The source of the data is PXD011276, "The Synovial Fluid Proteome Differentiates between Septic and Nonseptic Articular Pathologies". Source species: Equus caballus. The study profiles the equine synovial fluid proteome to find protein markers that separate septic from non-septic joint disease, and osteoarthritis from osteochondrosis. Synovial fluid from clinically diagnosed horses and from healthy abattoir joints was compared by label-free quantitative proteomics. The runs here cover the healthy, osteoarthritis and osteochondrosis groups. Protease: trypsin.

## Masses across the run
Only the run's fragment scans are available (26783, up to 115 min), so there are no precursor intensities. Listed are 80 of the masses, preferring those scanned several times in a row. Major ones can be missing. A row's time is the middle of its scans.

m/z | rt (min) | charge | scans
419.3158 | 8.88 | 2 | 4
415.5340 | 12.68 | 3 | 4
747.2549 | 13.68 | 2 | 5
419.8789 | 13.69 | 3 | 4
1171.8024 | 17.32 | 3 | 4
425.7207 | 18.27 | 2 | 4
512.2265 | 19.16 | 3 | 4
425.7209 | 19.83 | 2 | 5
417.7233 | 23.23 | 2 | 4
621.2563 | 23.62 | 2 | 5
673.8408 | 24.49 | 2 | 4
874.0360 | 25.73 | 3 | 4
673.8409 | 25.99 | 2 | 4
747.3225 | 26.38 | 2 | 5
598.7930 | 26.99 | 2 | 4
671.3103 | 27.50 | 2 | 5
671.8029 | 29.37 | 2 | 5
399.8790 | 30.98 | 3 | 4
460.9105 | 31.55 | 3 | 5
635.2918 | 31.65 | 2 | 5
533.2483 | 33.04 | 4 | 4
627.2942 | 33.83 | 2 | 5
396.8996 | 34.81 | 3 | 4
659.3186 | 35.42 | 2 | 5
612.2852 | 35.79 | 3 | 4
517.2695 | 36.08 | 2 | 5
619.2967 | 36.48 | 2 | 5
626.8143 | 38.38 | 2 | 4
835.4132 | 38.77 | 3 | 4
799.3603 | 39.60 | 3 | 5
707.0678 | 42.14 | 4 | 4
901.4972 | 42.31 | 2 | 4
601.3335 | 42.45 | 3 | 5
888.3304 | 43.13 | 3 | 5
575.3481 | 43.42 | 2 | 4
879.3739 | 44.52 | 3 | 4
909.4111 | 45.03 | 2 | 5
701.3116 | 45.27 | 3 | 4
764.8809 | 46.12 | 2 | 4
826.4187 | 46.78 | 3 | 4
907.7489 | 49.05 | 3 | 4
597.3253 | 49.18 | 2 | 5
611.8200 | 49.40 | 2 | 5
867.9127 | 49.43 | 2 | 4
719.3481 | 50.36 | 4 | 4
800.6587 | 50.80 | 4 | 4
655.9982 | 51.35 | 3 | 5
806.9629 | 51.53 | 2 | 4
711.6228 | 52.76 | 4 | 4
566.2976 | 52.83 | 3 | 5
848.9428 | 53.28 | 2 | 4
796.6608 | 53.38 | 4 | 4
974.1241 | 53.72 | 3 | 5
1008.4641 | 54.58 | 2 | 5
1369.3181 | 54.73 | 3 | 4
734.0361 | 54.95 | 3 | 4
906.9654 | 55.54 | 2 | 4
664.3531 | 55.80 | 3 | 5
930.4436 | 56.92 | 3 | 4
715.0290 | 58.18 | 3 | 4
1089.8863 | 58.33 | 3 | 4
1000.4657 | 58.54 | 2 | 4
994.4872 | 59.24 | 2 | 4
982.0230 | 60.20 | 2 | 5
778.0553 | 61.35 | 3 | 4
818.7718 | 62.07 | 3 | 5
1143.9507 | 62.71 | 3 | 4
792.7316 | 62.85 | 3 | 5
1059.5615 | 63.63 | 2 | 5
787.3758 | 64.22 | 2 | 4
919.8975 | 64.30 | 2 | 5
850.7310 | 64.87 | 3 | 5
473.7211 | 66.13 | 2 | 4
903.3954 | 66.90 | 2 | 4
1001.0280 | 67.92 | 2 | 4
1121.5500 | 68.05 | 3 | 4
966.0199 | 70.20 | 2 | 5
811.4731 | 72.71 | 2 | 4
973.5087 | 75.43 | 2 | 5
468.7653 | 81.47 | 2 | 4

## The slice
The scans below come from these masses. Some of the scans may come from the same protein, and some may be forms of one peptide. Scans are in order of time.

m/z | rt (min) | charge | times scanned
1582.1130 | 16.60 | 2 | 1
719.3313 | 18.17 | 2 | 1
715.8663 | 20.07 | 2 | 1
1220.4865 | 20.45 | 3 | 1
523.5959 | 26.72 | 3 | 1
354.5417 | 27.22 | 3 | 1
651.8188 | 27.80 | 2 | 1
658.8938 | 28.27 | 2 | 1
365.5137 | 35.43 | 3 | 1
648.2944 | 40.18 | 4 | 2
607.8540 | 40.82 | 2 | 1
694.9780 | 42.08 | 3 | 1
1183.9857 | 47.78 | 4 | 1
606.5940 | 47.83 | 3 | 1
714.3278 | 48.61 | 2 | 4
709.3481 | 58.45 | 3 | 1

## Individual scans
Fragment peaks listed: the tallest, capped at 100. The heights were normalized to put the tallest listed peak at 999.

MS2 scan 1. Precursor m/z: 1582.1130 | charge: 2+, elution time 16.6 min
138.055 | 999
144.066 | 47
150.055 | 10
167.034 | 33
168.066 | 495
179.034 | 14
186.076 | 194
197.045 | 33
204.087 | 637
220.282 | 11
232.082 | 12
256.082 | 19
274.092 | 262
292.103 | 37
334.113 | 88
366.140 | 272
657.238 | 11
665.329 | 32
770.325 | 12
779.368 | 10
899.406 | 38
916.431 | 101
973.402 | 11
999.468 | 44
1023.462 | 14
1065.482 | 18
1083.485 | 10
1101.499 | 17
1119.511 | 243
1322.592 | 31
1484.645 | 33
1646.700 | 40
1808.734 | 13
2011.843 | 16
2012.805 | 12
Best match: HN[Glycan:HexNAc5Hex4NeuAc2]STGC[Carbamidomethyl]LK via the M+1 peak (confidence 90%)
Fragment assignments: 138.06 [HexNAc fragment]; 204.09 [HexNAc]; 168.07 [HexNAc-2H2O]; 366.14 [HexHexNAc]; 274.09 [NeuAc-H2O]; 1119.51 [Y1]; 186.08 [HexNAc-H2O]; 916.43 [Y0]; 144.07 [HexNAc fragment]; 1646.70 [Y4]; 292.10 [NeuAc]; 1484.65 [Y3]; 665.33 [y6]; 1322.59 [Y2]; 1808.73 [Y5]; 770.33 [b7]; 657.24 [HexHexNAcNeuAc]; 779.37 [y7]

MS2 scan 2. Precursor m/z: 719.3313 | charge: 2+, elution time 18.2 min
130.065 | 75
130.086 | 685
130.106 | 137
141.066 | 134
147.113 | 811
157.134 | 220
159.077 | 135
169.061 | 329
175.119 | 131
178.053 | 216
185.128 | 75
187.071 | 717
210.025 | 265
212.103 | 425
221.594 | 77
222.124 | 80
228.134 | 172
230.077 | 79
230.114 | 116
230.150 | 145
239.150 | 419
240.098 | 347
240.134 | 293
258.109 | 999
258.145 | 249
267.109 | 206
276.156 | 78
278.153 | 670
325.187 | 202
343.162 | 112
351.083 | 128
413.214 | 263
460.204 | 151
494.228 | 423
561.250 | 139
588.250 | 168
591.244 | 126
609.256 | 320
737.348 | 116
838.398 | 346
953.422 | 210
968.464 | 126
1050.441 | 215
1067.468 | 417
Best match: EGALNDTKDSEMK (confidence 99%)
Fragment assignments: 258.11 [b3]; 147.11 [y1]; 187.07 [b2]; 130.09 [y1-NH3]; 278.15 [y2]; 494.23 [y4]; 1067.47 [y9]; 240.10 [b3-H2O]; 838.40 [y7]; 169.06 [b2-H2O]; 609.26 [y5]; 157.13 [int AL-CO]; 1050.44 [y9-NH3]; 953.42 [y8]; 228.13 [int LN]; 460.20 [int DTKD]; 230.15 [int TK]; 159.08 [a2]; 591.24 [y5-H2O]; 230.11 [a3]; 737.35 [y6]; 343.16 [int LND]; 230.08 [int ND]; 185.13 [int AL]

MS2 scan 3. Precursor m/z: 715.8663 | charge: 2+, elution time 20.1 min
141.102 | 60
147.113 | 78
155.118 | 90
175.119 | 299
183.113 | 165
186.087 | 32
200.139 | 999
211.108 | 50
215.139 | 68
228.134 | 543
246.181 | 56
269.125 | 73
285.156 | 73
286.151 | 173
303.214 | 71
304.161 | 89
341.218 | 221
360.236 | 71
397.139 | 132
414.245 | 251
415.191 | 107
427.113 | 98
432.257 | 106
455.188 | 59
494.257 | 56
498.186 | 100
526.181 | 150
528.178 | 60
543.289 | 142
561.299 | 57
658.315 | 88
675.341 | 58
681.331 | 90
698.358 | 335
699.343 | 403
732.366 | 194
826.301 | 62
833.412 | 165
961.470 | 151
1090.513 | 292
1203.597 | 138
Best match: no reliable match

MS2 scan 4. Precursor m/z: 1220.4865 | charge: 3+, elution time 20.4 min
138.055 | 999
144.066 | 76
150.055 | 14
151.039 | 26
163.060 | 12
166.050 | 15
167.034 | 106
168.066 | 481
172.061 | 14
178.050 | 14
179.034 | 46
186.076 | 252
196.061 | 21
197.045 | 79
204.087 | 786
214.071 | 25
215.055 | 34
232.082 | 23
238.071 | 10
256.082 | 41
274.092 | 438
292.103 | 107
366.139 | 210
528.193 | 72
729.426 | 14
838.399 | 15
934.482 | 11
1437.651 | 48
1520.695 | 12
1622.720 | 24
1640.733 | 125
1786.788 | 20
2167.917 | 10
Best match: unknown

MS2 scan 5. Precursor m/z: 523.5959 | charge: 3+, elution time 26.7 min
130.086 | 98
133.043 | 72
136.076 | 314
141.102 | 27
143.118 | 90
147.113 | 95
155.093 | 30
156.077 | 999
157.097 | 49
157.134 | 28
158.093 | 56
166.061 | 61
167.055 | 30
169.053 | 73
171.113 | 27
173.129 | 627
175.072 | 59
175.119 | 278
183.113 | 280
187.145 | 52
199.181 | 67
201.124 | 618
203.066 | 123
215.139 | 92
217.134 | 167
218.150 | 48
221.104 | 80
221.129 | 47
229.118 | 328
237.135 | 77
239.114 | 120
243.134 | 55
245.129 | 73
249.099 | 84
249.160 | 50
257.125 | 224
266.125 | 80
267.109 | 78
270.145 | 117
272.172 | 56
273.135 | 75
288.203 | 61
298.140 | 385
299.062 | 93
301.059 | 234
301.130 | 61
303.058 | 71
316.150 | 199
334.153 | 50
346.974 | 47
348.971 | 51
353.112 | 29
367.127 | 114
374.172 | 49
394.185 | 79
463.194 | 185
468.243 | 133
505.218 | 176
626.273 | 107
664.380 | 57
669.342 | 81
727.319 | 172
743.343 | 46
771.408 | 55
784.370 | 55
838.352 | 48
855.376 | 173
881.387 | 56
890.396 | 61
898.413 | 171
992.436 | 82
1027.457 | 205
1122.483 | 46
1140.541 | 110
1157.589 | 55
Best match: IDSLLENDRQQTH (confidence 99%)
Fragment assignments: 156.08 [y1]; 201.12 [a2]; 298.14 [b3-H2O]; 229.12 [b2]; 257.13 [y2]; 1027.46 [y8]; 316.15 [b3]; 898.41 [y7]; 239.11 [y2-H2O]; 1140.54 [y9]; 669.34 [y5]; 881.39 [y7-NH3]; 784.37 [y6]

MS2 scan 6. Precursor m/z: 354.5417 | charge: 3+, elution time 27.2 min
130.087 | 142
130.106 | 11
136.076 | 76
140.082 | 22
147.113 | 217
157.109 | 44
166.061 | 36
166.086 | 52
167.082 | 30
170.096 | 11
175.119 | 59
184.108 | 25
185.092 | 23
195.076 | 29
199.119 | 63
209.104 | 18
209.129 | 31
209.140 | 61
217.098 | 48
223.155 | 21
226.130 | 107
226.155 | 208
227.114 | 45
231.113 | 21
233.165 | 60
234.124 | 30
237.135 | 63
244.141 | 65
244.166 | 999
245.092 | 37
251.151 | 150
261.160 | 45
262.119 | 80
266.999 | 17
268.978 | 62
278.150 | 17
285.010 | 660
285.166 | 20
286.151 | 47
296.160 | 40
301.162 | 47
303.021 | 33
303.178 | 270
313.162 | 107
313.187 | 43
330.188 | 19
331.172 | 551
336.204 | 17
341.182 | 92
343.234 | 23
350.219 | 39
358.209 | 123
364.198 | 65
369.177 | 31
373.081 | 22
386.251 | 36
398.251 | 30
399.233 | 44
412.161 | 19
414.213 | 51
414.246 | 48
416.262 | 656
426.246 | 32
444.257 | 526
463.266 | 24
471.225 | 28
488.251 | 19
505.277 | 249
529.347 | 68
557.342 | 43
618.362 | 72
Best match: RSSLLFNPK (confidence 99%)
Fragment assignments: 244.17 [y2]; 416.26 [a4]; 331.17 [b3]; 444.26 [b4]; 303.18 [a3]; 505.28 [y4]; 147.11 [y1]; 226.16 [y2-H2O]; 130.09 [y1-NH3]; 358.21 [y3]; 226.13 [b2-H2O]; 313.16 [b3-H2O]; 341.18 [y3-NH3]; 262.12 [int FN]; 618.36 [y5]; 529.35 [a5]; 244.14 [b2]; 233.17 [int LF-CO]; 261.16 [int LF]; 227.11 [b2-NH3]; 557.34 [b5]; 426.25 [b4-H2O]; 234.12 [int FN-CO]; 488.25 [y4-NH3]

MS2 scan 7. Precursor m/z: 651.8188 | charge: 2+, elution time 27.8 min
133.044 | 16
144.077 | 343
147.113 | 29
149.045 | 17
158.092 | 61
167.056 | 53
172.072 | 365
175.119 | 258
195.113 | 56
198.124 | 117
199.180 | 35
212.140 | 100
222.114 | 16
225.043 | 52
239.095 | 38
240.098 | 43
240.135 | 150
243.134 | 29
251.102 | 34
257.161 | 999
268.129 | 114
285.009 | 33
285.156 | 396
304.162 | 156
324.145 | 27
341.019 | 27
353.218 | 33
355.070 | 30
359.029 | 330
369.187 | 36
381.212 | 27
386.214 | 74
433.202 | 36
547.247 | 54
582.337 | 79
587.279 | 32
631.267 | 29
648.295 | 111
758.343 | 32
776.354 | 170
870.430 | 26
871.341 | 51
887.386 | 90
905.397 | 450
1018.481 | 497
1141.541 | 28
Best match: [Carbamidomethyl]-NLIEQTNEER (confidence 85%)
Fragment assignments: 257.16 [a2]; 1018.48 [y8]; 905.40 [y7]; 285.16 [b2]; 172.07 [b1]; 144.08 [a1]; 175.12 [y1]; 776.35 [y6]; 304.16 [y2]; 268.13 [b2-NH3]; 648.30 [y5]; 887.39 [y7-H2O]; 158.09 [y1-NH3]; 547.25 [y4]; 433.20 [y3]; 758.34 [y6-H2O]; 243.13 [int IE]; 631.27 [y5-NH3]; 381.21 [b3-NH3]; 870.43 [b7]

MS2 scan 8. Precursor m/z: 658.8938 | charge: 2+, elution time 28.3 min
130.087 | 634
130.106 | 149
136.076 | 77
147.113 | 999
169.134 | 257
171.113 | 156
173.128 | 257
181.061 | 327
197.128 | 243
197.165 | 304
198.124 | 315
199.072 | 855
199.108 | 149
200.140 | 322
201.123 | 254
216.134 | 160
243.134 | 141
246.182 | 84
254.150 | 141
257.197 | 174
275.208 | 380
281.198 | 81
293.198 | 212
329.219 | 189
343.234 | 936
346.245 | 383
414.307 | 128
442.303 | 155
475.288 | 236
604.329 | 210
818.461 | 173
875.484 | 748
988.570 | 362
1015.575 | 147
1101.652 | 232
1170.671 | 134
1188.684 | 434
Best match: KSLLGTLEEAKK (confidence 99%)
Fragment assignments: 147.11 [y1]; 875.48 [y8]; 130.09 [y1-NH3]; 1188.68 [y11]; 346.25 [y3]; 275.21 [y2]; 988.57 [y9]; 200.14 [int AK]; 198.12 [b2-H2O]; 173.13 [int SL-CO]; 201.12 [int SL]; 475.29 [y4]; 1101.65 [y10]; 604.33 [y5]; 329.22 [b3]; 257.20 [y2-H2O]; 818.46 [y7]; 216.13 [b2]; 171.11 [int LG]; 442.30 [b4]; 199.11 [b2-NH3]; 243.13 [int LE]; 1170.67 [b11]; 414.31 [a4]

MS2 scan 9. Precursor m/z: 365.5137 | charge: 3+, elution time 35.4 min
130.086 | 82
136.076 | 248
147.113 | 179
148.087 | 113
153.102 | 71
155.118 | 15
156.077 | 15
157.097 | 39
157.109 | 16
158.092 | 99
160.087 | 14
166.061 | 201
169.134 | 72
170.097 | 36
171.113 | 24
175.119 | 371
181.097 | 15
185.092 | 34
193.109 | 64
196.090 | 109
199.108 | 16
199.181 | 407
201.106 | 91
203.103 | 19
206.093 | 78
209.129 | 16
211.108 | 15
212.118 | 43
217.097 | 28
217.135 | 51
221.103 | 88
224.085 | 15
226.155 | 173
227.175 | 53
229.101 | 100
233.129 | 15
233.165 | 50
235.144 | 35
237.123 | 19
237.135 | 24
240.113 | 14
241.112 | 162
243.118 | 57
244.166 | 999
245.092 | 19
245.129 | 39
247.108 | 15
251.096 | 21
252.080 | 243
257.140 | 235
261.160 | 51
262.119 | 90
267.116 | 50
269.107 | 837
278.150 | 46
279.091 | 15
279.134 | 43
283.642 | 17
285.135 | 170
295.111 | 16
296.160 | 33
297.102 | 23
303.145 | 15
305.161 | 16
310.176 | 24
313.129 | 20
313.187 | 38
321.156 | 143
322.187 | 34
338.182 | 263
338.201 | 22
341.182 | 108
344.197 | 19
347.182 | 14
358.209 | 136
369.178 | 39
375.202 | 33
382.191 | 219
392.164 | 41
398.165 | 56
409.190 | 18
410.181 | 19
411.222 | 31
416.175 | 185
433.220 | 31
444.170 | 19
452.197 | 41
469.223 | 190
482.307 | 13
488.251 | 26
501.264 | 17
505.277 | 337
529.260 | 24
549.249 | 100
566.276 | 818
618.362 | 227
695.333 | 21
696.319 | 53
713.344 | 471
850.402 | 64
Best match: IMHFPMYR (confidence 99%)
Fragment assignments: 566.28 [y4]; 713.34 [y5]; 175.12 [y1]; 338.18 [y2]; 136.08 [imm Y]; 382.19 [b3]; 469.22 [y3]; 416.18 [int MHF]; 321.16 [y2-NH3]; 549.25 [y4-NH3]; 158.09 [y1-NH3]; 850.40 [y6]; 696.32 [y5-NH3]; 217.14 [a2]; 392.16 [int PMY]; 452.20 [y3-NH3]; 245.13 [b2]; 529.26 [b4]; 501.26 [a4]; 283.64 [y4^2]; 157.11 [y1-H2O]

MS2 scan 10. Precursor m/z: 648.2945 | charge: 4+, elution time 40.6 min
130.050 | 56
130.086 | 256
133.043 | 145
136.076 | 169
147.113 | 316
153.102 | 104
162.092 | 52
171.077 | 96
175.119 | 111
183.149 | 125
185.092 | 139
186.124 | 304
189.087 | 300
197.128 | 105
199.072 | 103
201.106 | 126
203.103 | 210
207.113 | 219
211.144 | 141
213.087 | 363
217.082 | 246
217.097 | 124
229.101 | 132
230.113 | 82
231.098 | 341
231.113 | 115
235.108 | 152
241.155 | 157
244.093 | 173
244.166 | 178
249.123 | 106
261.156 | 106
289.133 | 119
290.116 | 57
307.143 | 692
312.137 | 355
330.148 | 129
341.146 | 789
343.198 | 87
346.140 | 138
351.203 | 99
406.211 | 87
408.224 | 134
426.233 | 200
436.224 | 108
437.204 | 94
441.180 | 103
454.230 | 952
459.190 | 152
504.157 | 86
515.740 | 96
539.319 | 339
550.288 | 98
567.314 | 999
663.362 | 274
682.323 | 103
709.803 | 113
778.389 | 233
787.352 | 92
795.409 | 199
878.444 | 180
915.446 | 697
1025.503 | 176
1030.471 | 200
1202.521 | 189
Best match: LPDQLPMTEFSEGDN[Deamidated]HDRTVC[Carbamidomethyl]K (confidence 99%)
Fragment assignments: 567.31 [b5]; 454.23 [b4]; 341.15 [int PDQ]; 915.45 [y7]; 307.14 [y2]; 213.09 [int PD]; 312.14 [int PMT-H2O]; 231.10 [int TE]; 539.32 [a5]; 147.11 [y1]; 189.09 [int SE-CO]; 663.36 [y5]; 130.09 [y1-NH3]; 217.08 [int SE]; 778.39 [y6]; 207.11 [int FS-CO]; 203.10 [int TE-CO]; 1030.47 [y8]; 426.23 [a4]; 795.41 [b7]; 1202.52 [y10]; 878.44 [b8-H2O]; 1025.50 [b9]; 244.09 [int DQ]; 235.11 [int FS]; 459.19 [int PMTE]; 133.04 [imm C(cam)]; 211.14 [b2]; 185.09 [int PD-CO]; 229.10 [int PM]; 330.15 [int PMT]; 201.11 [int PM-CO]; 183.15 [a2]; 217.10 [int FS-H2O]; 289.13 [y2-H2O]; 709.80 [y12^2]; 436.22 [b4-H2O]; 682.32 [int PDQLPM]; 199.07 [int SE-H2O]; 550.29 [b5-NH3]; 515.74 [y8^2]; 437.20 [b4-NH3]; 406.21 [y3]; 290.12 [y2-NH3]

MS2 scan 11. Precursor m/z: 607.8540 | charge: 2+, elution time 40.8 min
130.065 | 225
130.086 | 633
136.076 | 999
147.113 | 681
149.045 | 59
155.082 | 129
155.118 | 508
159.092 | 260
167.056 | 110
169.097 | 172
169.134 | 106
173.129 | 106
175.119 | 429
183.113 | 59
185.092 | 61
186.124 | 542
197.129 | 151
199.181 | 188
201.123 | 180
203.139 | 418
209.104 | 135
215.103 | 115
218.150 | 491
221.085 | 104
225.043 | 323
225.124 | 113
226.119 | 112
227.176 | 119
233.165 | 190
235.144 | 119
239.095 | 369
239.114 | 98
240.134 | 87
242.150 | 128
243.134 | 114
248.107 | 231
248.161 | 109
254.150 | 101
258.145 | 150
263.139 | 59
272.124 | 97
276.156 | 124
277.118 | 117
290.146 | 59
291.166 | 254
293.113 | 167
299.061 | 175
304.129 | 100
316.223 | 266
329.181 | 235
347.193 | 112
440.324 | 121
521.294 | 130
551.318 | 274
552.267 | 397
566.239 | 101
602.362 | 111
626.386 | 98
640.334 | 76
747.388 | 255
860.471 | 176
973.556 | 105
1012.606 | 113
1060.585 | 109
Best match: [Delta:H(2)C(2)]-KSLLGTLEEAK (confidence 90%)
Fragment assignments: 147.11 [y1]; 130.09 [y1-NH3]; 155.12 [b1]; 218.15 [y2]; 747.39 [y7]; 329.18 [y3-H2O]; 201.12 [y2-NH3]; 860.47 [y8]; 242.15 [b2]; 225.12 [b2-NH3]; 347.19 [y3]; 1060.59 [y10]; 973.56 [y9]; 626.39 [b6]

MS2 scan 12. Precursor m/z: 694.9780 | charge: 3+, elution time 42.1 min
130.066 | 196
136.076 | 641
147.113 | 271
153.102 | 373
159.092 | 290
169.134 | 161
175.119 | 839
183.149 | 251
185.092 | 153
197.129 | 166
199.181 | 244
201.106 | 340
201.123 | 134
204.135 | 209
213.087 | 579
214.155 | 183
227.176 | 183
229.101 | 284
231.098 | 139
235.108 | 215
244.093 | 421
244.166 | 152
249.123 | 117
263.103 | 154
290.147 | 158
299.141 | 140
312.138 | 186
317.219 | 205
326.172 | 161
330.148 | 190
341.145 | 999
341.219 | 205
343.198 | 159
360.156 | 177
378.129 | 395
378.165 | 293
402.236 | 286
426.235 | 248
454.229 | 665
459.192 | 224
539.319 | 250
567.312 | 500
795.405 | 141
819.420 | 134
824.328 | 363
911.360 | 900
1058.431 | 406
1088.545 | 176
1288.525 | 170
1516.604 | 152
Compared with scan 10, the neutral mass is about 507.24 Da lighter. Recurring here: that scan's b4, b5 and b7.
Best match: LPDQLPMTEFSEGD[Dehydrated]NHDR (confidence 60%); or LPDQLPMTEFSE[Dehydrated]GDNHDR (confidence 20%); or LPDQLPMTEFSEGDNHD[Dehydrated]R (confidence 5%)
The fragments leave the site open.
Fragment assignments (first sequence): 341.15 [int PDQ]; 911.36 [y8]; 175.12 [y1]; 454.23 [b4]; 567.31 [b5]; 1058.43 [y9]; 824.33 [y7]; 378.17 [int TEF]; 183.15 [a2]; 539.32 [a5]; 426.24 [a4]; 459.19 [int PMTE]; 330.15 [int PMT]; 312.14 [int PMT-H2O]; 360.16 [int TEF-H2O]; 1288.53 [y11]; 326.17 [b3]; 290.15 [y2]; 1516.60 [y13]; 795.41 [b7]

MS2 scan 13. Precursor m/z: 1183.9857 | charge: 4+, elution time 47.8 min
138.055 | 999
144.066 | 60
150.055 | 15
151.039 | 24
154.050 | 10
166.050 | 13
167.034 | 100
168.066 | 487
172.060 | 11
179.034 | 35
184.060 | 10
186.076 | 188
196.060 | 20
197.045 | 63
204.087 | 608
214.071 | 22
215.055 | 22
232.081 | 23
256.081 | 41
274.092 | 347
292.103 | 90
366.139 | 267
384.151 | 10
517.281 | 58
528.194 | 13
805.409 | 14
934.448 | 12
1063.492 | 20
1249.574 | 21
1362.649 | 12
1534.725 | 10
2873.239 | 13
Best match: unknown

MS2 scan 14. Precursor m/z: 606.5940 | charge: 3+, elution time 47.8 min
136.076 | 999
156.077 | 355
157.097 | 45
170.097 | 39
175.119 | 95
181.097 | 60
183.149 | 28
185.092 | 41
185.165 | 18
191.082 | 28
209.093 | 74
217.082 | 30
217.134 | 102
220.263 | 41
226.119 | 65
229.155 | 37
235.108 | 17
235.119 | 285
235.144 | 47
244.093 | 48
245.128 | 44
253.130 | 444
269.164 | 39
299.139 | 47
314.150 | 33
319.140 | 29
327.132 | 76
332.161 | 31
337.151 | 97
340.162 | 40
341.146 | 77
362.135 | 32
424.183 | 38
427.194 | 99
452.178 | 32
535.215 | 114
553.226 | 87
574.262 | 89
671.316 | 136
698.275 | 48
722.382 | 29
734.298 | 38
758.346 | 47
Best match: EPQDTYYYSPFSSPH (confidence 99%)
Fragment assignments: 136.08 [imm Y]; 253.13 [y2]; 156.08 [y1]; 235.12 [y2-H2O]; 671.32 [y6]; 217.13 [int PF-CO]; 427.19 [y4]; 337.15 [b3-H2O]; 574.26 [y5]; 553.23 [b5-H2O]; 341.15 [int PQD]; 327.13 [int YY]; 209.09 [b2-H2O]; 226.12 [int PQ]; 244.09 [int QD]; 758.35 [y7]; 299.14 [int YY-CO]; 157.10 [int SP-CO]; 245.13 [int PF]; 185.09 [int SP]; 340.16 [y3]; 734.30 [b6]; 314.15 [int SPF-H2O]; 452.18 [b4-H2O]; 332.16 [int SPF]; 217.08 [int DT]; 235.11 [int FS]

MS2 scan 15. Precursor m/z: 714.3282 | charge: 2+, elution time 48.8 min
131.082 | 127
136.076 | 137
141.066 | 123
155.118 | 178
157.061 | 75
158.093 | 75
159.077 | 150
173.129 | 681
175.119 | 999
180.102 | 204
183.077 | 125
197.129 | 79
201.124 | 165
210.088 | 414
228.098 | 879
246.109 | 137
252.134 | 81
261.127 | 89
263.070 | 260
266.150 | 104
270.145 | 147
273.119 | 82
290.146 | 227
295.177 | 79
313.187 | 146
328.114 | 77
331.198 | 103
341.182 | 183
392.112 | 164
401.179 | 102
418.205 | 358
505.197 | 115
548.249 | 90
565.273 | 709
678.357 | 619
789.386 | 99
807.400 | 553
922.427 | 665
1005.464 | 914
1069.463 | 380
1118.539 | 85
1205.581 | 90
Best match: ASSIM[Oxidation]DELFQDR (confidence 99%)
Fragment assignments: 175.12 [y1]; 1005.46 [y8-CH4SO]; 228.10 [b3-H2O]; 565.27 [y4]; 173.13 [int SI-CO]; 922.43 [y7]; 678.36 [y5]; 807.40 [y6]; 1069.46 [y8]; 418.21 [y3]; 263.07 [int M[Oxidation]D]; 290.15 [y2]; 341.18 [b4-H2O]; 201.12 [int SI]; 392.11 [int M[Oxidation]DE]; 159.08 [b2]; 246.11 [b3]; 131.08 [a2]; 141.07 [b2-H2O]; 505.20 [int IM[Oxidation]DE]; 401.18 [y3-NH3]; 789.39 [y6-H2O]; 548.25 [y4-NH3]; 1205.58 [y10-CH4SO]; 261.13 [int IM[Oxidation]]; 273.12 [y2-NH3]; 158.09 [y1-NH3]

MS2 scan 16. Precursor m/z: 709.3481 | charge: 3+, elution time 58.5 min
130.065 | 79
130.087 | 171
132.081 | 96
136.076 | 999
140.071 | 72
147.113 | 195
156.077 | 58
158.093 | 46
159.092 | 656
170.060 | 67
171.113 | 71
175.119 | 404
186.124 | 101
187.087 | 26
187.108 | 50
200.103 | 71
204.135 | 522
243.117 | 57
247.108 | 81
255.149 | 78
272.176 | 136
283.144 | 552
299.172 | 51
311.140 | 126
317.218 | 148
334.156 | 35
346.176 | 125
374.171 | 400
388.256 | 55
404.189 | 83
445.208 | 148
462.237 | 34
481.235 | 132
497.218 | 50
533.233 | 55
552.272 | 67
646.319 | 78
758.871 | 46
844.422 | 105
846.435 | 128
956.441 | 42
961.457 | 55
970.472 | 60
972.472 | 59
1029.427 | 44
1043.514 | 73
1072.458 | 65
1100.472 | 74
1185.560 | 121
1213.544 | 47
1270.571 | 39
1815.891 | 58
Best match: YFWINGDRIDSLLENDR (confidence 99%)
Fragment assignments: 136.08 [imm Y]; 159.09 [imm W]; 283.14 [a2]; 175.12 [y1]; 481.24 [y8^2]; 846.44 [y7]; 311.14 [b2]; 404.19 [y3]; 646.32 [y5]; 1815.89 [y15]; 533.23 [y4]; 961.46 [y8]; 497.22 [b3]; 158.09 [y1-NH3]; 758.87 [y13^2]; 334.16 [int FW]

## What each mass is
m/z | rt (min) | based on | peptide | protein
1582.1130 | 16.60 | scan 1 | HN[Glycan:HexNAc5Hex4NeuAc2]STGC[Carbamidomethyl]LK via the M+1 peak | CLU
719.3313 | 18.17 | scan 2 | EGALNDTKDSEMK | CLU
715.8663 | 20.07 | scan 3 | no label | -
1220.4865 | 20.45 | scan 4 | no label | -
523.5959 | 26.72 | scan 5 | IDSLLENDRQQTH | CLU
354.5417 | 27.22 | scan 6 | RSSLLFNPK | CLU
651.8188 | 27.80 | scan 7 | [Carbamidomethyl]-NLIEQTNEER | CLU
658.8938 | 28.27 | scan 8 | KSLLGTLEEAKK | CLU
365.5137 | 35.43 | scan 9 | IMHFPMYR | CLU
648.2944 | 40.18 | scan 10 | LPDQLPMTEFSEGDN[Deamidated]HDRTVC[Carbamidomethyl]K | CLU
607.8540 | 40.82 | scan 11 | [Delta:H(2)C(2)]-KSLLGTLEEAK | CLU
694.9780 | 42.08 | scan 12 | LPDQLPMTEFSEGD[Dehydrated]NHDR (site uncertain) | CLU
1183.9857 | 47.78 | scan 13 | no label | -
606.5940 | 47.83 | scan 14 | EPQDTYYYSPFSSPH | CLU
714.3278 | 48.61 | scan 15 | ASSIM[Oxidation]DELFQDR | CLU
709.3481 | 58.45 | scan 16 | YFWINGDRIDSLLENDR | CLU

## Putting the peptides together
- Scans 1, 2, 5, 6, 7, 8, 9, 10, 11, 12, 14, 15 and 16: 13 peptides of Clusterin (CLU, Q29482). These scans cover residues 57-78, 81-93, 150-170, 182-193, 198-212, 214-222, 229-236, 265-286 and 290-297 of its 449 residues.